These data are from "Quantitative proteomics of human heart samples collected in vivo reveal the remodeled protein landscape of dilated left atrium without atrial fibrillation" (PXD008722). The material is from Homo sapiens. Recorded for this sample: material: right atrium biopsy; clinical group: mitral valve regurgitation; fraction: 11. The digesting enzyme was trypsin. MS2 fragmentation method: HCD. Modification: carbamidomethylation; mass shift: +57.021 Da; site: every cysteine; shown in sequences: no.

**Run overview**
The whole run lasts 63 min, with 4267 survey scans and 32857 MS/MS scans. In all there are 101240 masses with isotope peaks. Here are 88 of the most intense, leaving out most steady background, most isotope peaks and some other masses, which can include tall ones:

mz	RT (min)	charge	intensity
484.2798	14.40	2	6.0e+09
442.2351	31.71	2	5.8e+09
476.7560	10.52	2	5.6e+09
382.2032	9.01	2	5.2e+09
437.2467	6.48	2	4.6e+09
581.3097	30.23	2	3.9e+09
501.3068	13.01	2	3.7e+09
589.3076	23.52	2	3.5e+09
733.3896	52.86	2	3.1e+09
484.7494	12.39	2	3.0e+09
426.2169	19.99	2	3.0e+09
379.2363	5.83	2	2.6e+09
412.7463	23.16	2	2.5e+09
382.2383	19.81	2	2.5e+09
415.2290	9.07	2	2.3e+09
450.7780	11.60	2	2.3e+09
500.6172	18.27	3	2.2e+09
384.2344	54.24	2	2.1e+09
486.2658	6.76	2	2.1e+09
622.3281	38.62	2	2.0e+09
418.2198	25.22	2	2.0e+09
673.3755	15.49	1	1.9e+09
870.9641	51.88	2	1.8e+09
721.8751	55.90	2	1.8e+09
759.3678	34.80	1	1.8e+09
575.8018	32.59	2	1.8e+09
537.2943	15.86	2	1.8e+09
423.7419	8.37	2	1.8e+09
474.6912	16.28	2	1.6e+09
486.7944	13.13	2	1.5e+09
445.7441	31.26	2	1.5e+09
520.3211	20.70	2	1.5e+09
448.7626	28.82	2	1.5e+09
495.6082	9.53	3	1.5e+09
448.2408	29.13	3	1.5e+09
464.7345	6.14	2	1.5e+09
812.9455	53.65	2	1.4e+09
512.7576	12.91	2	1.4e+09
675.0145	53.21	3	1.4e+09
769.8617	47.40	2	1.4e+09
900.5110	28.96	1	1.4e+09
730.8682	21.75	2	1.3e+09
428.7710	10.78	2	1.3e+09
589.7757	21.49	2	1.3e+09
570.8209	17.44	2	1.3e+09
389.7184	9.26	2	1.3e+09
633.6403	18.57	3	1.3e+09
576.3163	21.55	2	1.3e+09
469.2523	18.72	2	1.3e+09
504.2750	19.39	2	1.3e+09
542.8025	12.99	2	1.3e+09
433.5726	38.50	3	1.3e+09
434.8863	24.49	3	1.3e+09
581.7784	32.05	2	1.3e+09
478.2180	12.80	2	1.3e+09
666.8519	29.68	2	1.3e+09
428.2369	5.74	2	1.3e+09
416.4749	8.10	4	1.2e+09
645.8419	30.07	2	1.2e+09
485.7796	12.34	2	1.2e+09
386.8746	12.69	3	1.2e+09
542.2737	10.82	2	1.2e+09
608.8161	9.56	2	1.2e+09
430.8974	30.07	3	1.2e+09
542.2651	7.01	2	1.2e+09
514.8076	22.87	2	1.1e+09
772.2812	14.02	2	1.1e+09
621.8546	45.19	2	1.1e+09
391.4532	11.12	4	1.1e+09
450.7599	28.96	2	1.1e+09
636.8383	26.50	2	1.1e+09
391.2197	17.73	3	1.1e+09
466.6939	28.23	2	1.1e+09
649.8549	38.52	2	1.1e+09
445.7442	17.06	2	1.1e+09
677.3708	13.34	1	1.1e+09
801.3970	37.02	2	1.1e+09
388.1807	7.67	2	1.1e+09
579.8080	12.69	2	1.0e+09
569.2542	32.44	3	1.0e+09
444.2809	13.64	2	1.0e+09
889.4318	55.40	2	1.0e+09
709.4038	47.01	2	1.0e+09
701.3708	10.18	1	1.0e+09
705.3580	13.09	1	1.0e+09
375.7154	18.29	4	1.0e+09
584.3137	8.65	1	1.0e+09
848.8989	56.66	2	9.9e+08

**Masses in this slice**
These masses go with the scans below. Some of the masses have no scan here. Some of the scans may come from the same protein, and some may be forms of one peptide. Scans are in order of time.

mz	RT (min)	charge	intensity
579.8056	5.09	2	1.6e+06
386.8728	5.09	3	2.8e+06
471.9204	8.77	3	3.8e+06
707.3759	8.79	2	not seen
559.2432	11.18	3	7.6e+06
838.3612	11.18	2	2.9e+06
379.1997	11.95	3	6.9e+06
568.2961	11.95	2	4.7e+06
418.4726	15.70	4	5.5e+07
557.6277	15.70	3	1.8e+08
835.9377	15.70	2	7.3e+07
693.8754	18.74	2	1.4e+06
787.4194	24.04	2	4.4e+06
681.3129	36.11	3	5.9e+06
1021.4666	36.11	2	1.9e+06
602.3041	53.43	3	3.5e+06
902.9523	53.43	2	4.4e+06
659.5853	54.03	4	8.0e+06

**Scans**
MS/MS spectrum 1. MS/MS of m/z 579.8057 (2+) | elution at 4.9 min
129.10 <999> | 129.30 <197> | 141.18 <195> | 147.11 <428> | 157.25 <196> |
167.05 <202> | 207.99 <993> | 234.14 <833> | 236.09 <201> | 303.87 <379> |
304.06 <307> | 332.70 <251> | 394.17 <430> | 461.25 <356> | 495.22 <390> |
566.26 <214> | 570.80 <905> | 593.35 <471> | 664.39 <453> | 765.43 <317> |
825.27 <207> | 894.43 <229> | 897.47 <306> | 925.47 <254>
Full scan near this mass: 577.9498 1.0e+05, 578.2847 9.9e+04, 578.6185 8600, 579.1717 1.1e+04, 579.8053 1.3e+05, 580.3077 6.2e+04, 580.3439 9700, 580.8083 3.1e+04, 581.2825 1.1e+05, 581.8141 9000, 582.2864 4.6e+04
Ion assignments:
y1 +K: 147.11
y2 +S: 234.14
y3 +C: 394.17
y4 +T: 495.22
y5 +A: 566.26
b5: 593.35
b6 +A: 664.39
b6(2+): 332.70
b7 +T: 765.43
b8 +C: 925.47
y1-H2O: 129.10
a8: 897.47
p-H2O(2+): 570.80
Peptide: IRSHVATCSK, 99%
Protein: E3 ubiquitin-protein ligase RNF114 (RNF114, Q9Y508)

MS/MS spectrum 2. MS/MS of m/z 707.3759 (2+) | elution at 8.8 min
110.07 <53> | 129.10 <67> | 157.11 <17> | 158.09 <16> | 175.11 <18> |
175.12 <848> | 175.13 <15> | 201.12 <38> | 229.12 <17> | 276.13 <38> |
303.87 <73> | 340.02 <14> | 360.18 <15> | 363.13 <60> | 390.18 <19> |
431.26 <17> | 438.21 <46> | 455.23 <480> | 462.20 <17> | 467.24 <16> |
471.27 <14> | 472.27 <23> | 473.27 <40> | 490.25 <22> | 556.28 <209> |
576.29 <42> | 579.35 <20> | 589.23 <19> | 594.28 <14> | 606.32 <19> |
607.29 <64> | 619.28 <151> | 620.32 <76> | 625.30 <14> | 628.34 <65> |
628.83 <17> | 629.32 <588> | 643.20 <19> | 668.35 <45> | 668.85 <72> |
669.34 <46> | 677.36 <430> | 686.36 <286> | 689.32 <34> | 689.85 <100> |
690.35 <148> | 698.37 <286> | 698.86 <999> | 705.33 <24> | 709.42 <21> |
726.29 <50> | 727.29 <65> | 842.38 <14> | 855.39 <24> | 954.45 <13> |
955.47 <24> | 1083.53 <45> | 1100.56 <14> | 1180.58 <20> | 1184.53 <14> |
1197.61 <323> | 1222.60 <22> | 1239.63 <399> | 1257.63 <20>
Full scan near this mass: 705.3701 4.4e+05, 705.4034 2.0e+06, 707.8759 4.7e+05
Ion assignments:
y1 +R: 175.12
y5: 709.42
y9(2+): 628.34
b5: 576.29
b6 +E: 705.33
b7 +H: 842.38
b8 +I: 955.47
b9 +Q: 1083.53
b10 +R: 1239.63
b10(2+): 620.32
y1-H2O: 157.11
y1-NH3: 158.09
b10-NH3: 1222.60
p-H2O(2+): 698.37
p-NH3(2+): 698.86
imm H: 110.07
Peptide: SANFREHIQRR, 98%
Protein: E3 ubiquitin-protein ligase RNF114 (RNF114, Q9Y508)

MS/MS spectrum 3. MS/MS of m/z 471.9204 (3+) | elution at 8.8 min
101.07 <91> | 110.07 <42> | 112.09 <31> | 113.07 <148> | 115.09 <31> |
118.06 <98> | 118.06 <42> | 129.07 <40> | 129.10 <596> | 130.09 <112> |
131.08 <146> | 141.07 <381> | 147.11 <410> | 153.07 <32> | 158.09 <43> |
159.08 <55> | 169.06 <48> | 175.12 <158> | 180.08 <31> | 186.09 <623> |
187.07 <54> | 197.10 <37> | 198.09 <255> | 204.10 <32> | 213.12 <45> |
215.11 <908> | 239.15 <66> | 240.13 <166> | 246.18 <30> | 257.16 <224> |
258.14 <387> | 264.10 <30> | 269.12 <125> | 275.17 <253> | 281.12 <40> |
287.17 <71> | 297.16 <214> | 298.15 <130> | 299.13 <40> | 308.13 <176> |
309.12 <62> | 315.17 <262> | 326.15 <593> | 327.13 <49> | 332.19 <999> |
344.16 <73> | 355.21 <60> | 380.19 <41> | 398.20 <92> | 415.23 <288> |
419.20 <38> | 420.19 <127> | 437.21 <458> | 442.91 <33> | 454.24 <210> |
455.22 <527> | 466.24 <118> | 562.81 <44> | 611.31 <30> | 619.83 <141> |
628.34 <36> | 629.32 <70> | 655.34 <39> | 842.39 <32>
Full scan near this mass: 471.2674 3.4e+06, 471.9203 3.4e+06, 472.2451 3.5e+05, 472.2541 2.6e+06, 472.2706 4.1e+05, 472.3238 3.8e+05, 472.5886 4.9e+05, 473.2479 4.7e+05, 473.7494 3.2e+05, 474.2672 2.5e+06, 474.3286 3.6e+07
The same neutral mass as scan 2, at another charge and at about the same time. Recurring here: that scan's b7, y1 and y9(2+).
Ion assignments:
y1 +R: 175.12
y5(2+): 355.21
y9(2+): 628.34
y10(3+) +A: 442.91
b2 +SA: 159.08
b4 +NF: 420.19
b7 +REH: 842.39
y1-NH3: 158.09
y8-NH3(2+): 562.81
y9-NH3(2+): 619.83
y10-NH3(2+): 655.34
b2-H2O: 141.07
b10-H2O(2+): 611.31
a2: 131.08
p-NH3(3+): 466.24
imm Q: 101.07
imm H: 110.07
imm R-NH3: 112.09
Peptide: SANFREHIQRR, 90%
Protein: E3 ubiquitin-protein ligase RNF114 (RNF114, Q9Y508)

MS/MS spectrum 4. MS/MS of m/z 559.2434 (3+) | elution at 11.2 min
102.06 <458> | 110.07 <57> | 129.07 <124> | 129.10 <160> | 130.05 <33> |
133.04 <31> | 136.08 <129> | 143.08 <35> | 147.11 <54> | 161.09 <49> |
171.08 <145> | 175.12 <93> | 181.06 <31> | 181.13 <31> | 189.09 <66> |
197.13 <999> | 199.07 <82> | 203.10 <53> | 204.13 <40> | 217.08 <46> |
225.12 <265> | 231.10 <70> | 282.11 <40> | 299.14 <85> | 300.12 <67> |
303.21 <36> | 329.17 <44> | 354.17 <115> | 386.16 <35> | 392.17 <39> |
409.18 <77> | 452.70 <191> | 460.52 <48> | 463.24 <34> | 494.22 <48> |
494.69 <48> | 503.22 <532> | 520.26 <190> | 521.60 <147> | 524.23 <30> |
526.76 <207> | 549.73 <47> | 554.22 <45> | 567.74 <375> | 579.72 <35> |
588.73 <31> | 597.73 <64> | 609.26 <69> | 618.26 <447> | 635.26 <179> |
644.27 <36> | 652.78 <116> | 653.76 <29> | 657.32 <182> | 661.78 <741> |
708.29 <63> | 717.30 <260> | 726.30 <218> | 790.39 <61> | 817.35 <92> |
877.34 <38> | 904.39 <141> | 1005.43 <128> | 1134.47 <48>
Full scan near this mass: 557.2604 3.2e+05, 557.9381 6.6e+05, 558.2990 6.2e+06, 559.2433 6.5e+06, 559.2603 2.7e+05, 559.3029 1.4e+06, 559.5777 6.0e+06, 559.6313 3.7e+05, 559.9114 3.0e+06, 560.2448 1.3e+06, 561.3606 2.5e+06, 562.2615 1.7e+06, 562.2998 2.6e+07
Ion assignments:
y1 +K: 147.11
y2 +R: 303.21
y3 +C: 463.24
y4 +G: 520.26
y5 +H: 657.32
y5(2+): 329.17
y6 +C: 817.35
y6(2+): 409.18
y7 +S: 904.39
y7(2+): 452.70
y8 +T: 1005.43
y8(2+): 503.22
y9 +E: 1134.47
y9(2+): 567.74
y10(2+) +T: 618.26
y11(2+) +S: 661.78
y12(2+) +E: 726.30
b2 +(pyro)-QI: 225.12
b3 +E: 354.17
y1-H2O: 129.10
y8-H2O(2+): 494.22
y10-H2O(2+): 609.26
y11-H2O(2+): 652.78
y12-H2O(2+): 717.30
b5-H2O: 524.23
a2: 197.13
internal ST-CO: 161.09
internal ST-H2O: 171.08
internal ST: 189.09
internal ES-H2O: 199.07
internal TE-CO: 203.10
internal ES: 217.08
internal TE: 231.10
imm E: 102.06
imm H: 110.07
imm C(cam): 133.04
Peptide: (pyro)-QIESTETSCHGCRK, 99%
Protein: E3 ubiquitin-protein ligase RNF114 (RNF114, Q9Y508)

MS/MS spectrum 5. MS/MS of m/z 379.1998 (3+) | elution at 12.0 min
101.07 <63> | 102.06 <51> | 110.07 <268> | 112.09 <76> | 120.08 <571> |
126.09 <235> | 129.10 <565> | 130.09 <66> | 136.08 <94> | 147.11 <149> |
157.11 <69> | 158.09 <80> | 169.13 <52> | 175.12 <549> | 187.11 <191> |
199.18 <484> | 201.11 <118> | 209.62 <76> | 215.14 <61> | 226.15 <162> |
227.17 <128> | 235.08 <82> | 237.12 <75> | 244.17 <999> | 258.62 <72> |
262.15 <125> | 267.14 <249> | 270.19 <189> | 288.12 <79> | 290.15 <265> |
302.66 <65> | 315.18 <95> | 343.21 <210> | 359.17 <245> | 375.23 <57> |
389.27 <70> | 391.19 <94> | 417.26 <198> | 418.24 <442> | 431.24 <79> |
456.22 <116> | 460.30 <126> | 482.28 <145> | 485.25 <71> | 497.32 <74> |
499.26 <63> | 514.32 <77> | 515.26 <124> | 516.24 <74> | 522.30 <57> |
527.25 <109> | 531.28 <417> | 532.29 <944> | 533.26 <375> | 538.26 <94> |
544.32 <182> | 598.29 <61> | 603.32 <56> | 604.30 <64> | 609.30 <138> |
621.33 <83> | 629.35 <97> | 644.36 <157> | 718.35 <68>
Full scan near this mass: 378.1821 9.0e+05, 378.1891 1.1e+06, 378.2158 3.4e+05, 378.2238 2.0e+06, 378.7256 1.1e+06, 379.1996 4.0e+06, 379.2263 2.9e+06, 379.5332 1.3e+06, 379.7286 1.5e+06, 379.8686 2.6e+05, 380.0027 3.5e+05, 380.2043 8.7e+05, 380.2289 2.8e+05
Ion assignments:
y1 +R: 175.12
y2 +D: 290.15
y3 +K: 418.24
y3(2+): 209.62
y4 +N(deam): 533.26
y4(2+): 267.14
y5 +A: 604.30
y5(2+): 302.66
b2 +RL: 270.19
b3 +F: 417.26
b4 +D: 532.29
b5 +A: 603.32
b6 +N(deam): 718.35
y1-H2O: 157.11
y1-NH3: 158.09
y3-NH3(2+): 201.11
y4-NH3: 516.24
y4-NH3(2+): 258.62
b4-NH3: 515.26
a3: 389.27
imm R-NH3: 112.09
imm F: 120.08
Peptide: RLFDAN(deam)KDR, 90%
Protein: Glucose-6-phosphate isomerase (GPI, P06744)

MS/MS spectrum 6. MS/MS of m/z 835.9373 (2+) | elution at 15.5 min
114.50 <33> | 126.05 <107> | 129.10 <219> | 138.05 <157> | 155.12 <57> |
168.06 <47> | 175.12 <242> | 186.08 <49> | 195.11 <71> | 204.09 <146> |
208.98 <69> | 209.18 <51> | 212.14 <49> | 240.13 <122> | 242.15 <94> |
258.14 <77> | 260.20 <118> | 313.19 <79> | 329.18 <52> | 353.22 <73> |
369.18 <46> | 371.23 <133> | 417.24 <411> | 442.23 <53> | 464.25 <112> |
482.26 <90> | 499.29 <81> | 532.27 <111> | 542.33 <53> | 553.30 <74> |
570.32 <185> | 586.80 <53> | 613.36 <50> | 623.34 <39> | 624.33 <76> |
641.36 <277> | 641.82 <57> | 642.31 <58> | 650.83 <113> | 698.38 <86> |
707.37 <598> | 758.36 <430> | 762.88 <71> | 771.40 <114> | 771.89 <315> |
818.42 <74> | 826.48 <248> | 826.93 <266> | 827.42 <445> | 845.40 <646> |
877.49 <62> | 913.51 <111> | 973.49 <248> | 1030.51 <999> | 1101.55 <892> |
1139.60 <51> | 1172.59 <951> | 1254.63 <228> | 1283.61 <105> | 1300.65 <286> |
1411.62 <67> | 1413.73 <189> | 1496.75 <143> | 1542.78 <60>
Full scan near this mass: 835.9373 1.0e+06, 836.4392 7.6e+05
Ion assignments:
y1 +R: 175.12
y3 +LE: 417.24
y4 +D: 532.27
y6 +PE: 758.36
y7 +S: 845.40
y8 +K: 973.49
y9 +G: 1030.51
y10 +A: 1101.55
y11 +A: 1172.59
y11(2+): 586.80
y12 +Q: 1300.65
y12(2+): 650.83
y13 +L: 1413.73
y13(2+): 707.37
y14 +E: 1542.78
y14(2+): 771.89
b2 +KE: 258.14
b3 +L: 371.23
b4 +Q: 499.29
b5 +A: 570.32
b6 +A: 641.36
b7 +G: 698.38
b8 +K: 826.48
b9 +S: 913.51
b11 +PE: 1139.60
b12 +D: 1254.63
b14 +LE: 1496.75
y12-NH3: 1283.61
y12-H2O(2+): 641.82
y12-NH3(2+): 642.31
y14-H2O(2+): 762.88
b2-H2O: 240.13
b3-H2O: 353.22
b4-NH3: 482.26
b5-NH3: 553.30
b6-NH3: 624.33
a5: 542.33
a6: 613.36
p-H2O(2+): 826.93
p-NH3(2+): 827.42
internal LQ: 242.15
internal LQA: 313.19
internal ELQA: 442.23
Peptide: KELQAAGKSPEDLER, 99%
Protein: Glucose-6-phosphate isomerase (GPI, P06744)

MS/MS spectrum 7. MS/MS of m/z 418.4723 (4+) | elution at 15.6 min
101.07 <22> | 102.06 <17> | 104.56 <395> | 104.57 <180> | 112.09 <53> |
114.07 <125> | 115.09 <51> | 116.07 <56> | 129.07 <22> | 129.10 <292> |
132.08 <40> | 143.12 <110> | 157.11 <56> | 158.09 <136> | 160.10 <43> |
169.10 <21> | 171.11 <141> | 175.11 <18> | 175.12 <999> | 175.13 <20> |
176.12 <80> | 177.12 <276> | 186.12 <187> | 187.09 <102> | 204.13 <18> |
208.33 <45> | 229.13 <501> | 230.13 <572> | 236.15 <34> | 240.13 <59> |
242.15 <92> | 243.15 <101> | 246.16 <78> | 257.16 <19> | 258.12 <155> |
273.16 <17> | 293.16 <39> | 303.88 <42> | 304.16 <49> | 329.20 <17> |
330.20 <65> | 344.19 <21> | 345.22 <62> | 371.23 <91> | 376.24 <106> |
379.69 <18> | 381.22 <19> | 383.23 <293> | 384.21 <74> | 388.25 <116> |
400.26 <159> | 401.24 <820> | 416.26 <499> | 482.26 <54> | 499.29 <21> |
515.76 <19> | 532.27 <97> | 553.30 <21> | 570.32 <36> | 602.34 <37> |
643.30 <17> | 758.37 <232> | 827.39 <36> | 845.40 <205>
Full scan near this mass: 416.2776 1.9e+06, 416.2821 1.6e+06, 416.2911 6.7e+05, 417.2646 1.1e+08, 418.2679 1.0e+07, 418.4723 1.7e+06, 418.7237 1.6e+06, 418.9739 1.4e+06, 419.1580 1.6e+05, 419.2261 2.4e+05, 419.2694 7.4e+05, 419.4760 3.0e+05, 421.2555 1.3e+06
Same neutral mass as scan 6, in a different charge state and at about the same time. Recurring here: scan 6's b3, b4, b5, y1, y4, y6 and y7.
Ion assignments:
y1 +R: 175.12
y2 +E: 304.16
y4 +DL: 532.27
y6 +PE: 758.37
y6(2+): 379.69
y7 +S: 845.40
y9(2+) +GK: 515.76
b3 +KEL: 371.23
b4 +Q: 499.29
b5 +A: 570.32
y1-H2O: 157.11
y1-NH3: 158.09
y4-NH3(2+): 258.12
y5-H2O: 643.30
y7-H2O: 827.39
b2-H2O: 240.13
b4-NH3: 482.26
b5-NH3: 553.30
internal AGK: 257.16
internal GKS: 273.16
internal AGKS: 344.19
imm Q: 101.07
imm E: 102.06
imm R-NH3: 112.09
Peptide: KELQAAGKSPEDLER, 99%
Protein: Glucose-6-phosphate isomerase (GPI, P06744)

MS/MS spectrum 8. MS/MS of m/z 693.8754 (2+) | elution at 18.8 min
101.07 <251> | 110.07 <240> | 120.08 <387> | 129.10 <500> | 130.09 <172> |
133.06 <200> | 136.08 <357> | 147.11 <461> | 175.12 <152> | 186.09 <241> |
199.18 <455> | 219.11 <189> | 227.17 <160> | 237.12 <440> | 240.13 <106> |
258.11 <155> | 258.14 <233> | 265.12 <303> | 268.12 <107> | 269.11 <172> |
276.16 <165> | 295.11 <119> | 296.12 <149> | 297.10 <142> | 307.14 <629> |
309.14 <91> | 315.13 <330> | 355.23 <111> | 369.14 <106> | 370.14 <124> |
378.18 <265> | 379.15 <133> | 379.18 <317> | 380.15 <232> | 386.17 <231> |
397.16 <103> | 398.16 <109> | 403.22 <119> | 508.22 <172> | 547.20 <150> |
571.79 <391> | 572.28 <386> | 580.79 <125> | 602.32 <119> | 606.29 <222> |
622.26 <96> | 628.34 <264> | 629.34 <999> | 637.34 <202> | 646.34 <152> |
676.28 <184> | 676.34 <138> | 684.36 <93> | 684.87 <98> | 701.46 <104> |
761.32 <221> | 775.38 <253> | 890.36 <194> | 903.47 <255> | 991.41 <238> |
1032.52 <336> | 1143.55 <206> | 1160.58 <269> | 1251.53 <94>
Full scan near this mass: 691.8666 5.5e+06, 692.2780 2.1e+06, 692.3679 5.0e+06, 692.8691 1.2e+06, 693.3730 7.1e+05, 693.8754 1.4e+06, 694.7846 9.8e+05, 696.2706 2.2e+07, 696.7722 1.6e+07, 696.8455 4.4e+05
Ion assignments:
y1 +K: 147.11
y2 +E: 276.16
y5 +LQE: 646.34
y6 +E: 775.38
y7 +K: 903.47
y8 +E: 1032.52
y9 +Q: 1160.58
y9(2+): 580.79
y10(2+) +L: 637.34
b2 +LL: 227.17
b3 +Q: 355.23
y1-H2O: 129.10
y1-NH3: 130.09
y2-H2O: 258.14
y9-NH3: 1143.55
y9-H2O(2+): 571.79
y9-NH3(2+): 572.28
a2: 199.18
p-H2O(2+): 684.87
imm Q: 101.07
Peptide: LLQEKELQEEK, 99%
Protein: Coiled-coil domain-containing protein 50 (CCDC50, Q8IVM0)

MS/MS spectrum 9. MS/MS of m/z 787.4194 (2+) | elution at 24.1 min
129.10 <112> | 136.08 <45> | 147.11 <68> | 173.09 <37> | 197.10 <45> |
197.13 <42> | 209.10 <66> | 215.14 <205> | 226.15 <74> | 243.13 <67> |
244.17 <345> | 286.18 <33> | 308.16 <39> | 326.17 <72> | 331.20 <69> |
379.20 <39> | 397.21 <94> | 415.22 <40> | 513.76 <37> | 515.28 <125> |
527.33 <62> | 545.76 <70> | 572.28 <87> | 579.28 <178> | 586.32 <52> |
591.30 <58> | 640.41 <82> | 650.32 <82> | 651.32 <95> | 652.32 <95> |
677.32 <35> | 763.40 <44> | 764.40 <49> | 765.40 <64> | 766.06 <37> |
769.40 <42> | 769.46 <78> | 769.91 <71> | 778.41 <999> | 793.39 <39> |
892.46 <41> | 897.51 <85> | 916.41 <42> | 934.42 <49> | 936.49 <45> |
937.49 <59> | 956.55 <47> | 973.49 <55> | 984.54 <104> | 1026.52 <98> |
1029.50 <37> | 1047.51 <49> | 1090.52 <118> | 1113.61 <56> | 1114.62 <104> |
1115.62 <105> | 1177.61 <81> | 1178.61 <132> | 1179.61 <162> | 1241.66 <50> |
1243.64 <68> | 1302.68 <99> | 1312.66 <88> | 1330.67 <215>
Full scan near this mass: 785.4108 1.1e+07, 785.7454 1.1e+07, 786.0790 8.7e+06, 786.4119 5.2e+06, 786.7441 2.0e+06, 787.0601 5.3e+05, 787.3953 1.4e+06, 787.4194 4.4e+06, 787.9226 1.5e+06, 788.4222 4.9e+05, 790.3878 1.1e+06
Ion assignments:
y1 +K: 147.11
y2 +P: 244.17
y3 +S: 331.20
y6 +SW(ox)G: 677.32
y8 +EQ: 934.42
y9 +I: 1047.51
b5: 527.33
b6 +I: 640.41
b7 +E: 769.46
b8 +Q: 897.51
b9 +S: 984.54
b11 +W(ox)G: 1243.64
b12 +S: 1330.67
y1-H2O: 129.10
y2-H2O: 226.15
y5-H2O: 572.28
y8-H2O: 916.41
y9-H2O: 1029.50
y11-H2O: 1241.66
b2-NH3: 197.10
b12-H2O: 1312.66
a9: 956.55
a12: 1302.68
p-H2O(2+): 778.41
internal IE-CO: 215.14
internal IE: 243.13
Peptide: GRTVIIEQSW(ox)GSPK, 75%
Protein: 60 kDa heat shock protein, mitochondrial (HSPD1, P10809), if the peptide is right

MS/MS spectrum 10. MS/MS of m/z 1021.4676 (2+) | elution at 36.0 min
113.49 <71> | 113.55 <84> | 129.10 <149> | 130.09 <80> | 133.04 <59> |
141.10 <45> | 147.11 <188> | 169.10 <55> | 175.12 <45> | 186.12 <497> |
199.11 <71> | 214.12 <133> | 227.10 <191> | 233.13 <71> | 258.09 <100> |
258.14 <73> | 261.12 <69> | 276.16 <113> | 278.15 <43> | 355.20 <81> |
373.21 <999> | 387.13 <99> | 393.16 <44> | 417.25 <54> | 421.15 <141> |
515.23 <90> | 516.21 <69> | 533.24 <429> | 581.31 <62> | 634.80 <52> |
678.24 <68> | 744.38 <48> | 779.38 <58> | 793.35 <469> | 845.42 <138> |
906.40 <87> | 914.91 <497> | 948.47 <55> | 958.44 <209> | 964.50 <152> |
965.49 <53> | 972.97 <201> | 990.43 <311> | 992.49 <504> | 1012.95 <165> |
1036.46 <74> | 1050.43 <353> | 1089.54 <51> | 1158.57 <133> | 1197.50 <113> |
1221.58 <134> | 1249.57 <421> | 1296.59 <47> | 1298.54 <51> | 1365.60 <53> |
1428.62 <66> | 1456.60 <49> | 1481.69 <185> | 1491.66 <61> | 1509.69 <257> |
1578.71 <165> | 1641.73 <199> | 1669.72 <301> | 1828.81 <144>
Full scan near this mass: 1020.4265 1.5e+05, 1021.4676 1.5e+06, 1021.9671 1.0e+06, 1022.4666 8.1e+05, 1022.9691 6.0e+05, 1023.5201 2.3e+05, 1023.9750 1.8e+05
Ion assignments:
y1 +K: 147.11
y2 +E: 276.16
y3 +P: 373.21
y4 +C: 533.24
y6 +PY: 793.35
y8 +PC: 1050.43
y9 +F: 1197.50
y10 +T: 1298.54
y14: 1828.81
y14(2+): 914.91
b2 +NV: 214.12
b5 +PNR: 581.31
b6 +Y: 744.38
b7 +T: 845.42
b8 +F: 992.49
b9 +P: 1089.54
b10 +C: 1249.57
b12 +PY: 1509.69
b13 +C: 1669.72
y1-H2O: 129.10
y1-NH3: 130.09
y2-H2O: 258.14
y3-H2O: 355.20
y4-H2O: 515.23
y4-NH3: 516.21
y14-NH3(2+): 906.40
a2: 186.12
a8: 964.50
a10: 1221.58
a12: 1481.69
a13: 1641.73
p-NH3(2+): 1012.95
internal PE-CO: 199.11
internal PE: 227.10
internal PY-CO: 233.13
internal PC: 258.09
internal PY: 261.12
internal CPE: 387.13
internal CPY: 421.15
internal PCPYC: 678.24
internal PNRYTF: 779.38
imm C(cam): 133.04
Peptide: NVPNRYTFPCPYCPEK, 99%
Protein: E3 ubiquitin-protein ligase RNF114 (RNF114, Q9Y508)

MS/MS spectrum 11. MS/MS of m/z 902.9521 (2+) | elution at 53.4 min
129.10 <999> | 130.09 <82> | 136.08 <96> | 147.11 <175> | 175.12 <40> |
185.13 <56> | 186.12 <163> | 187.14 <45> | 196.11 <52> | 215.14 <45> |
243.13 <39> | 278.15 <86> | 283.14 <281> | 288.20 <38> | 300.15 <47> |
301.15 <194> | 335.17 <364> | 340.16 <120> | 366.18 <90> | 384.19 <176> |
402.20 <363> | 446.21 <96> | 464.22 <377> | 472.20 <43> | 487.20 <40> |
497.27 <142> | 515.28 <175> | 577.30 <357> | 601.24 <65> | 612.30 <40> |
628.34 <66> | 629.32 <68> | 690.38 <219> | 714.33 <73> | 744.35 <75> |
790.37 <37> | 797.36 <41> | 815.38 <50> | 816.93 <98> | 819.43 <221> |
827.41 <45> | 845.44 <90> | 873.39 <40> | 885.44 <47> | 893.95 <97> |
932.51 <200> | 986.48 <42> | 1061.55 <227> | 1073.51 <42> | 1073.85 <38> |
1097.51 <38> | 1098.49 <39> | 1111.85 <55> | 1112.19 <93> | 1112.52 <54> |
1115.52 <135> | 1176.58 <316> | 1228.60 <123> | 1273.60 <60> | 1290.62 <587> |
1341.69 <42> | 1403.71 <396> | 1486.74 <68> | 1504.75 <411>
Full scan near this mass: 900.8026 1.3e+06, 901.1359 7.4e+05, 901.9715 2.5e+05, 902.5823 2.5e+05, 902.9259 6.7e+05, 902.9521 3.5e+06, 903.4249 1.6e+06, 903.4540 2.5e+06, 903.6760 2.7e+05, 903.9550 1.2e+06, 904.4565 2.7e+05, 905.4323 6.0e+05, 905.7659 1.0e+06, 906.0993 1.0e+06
Ion assignments:
y1 +K: 147.11
y2 +M: 278.15
y3 +G: 335.17
y4 +E: 464.22
y5 +I: 577.30
y6 +I: 690.38
y7 +E: 819.43
y8 +L: 932.51
y9 +E: 1061.55
y10 +D: 1176.58
y11 +N: 1290.62
y12 +L: 1403.71
y13 +T: 1504.75
y14(2+) +K: 816.93
y15(2+) +G: 845.44
b3 +DGK: 301.15
b4 +T: 402.20
b5 +L: 515.28
b6 +N: 629.32
b7 +D: 744.35
b8 +E: 873.39
b9 +L: 986.48
b10 +E: 1115.52
b11 +I: 1228.60
b12 +I: 1341.69
y1-H2O: 129.10
y1-NH3: 130.09
y4-H2O: 446.21
y11-NH3: 1273.60
y13-H2O: 1486.74
b3-H2O: 283.14
b4-H2O: 384.19
b5-H2O: 497.27
b6-NH3: 612.30
b10-H2O: 1097.51
b10-NH3: 1098.49
p-H2O(2+): 893.95
internal GK: 186.12
internal TL-CO: 187.14
internal TL: 215.14
internal EL: 243.13
internal IEG: 300.15
internal LNDE: 472.20
internal DELE: 487.20
Peptide: DGKTLNDELEIIEGMK, 99%
Protein: 60 kDa heat shock protein, mitochondrial (HSPD1, P10809)

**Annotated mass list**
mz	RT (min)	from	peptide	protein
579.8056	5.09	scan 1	IRSHVATCSK	RNF114
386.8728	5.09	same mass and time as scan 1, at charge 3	IRSHVATCSK	RNF114
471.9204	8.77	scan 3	SANFREHIQRR	RNF114
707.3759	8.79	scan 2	SANFREHIQRR	RNF114
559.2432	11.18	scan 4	(pyro)-QIESTETSCHGCRK	RNF114
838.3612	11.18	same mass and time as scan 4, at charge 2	(pyro)-QIESTETSCHGCRK	RNF114
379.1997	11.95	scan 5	RLFDAN(deam)KDR	GPI
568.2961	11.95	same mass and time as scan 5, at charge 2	RLFDAN(deam)KDR	GPI
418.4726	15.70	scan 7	KELQAAGKSPEDLER	GPI
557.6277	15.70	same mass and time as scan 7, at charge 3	KELQAAGKSPEDLER	GPI
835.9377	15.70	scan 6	KELQAAGKSPEDLER	GPI
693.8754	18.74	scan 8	LLQEKELQEEK	CCDC50
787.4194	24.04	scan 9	GRTVIIEQSW(ox)GSPK (uncertain)	HSPD1, if the peptide is right
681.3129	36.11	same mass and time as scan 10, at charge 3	NVPNRYTFPCPYCPEK	RNF114
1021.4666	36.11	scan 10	NVPNRYTFPCPYCPEK	RNF114
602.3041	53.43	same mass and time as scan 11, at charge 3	DGKTLNDELEIIEGMK	HSPD1
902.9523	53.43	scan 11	DGKTLNDELEIIEGMK	HSPD1
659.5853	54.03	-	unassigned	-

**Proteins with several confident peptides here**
- Scans 1, 2, 3, 4 and 10: 4 peptides of E3 ubiquitin-protein ligase RNF114 (RNF114, Q9Y508). These scans cover residues 83-96, 103-112, 134-149 and 188-198 of its 228 residues.
- Scans 5, 6 and 7: 2 peptides of Glucose-6-phosphate isomerase (GPI, P06744). These scans cover residues 28-36 and 447-461 of its 558 residues.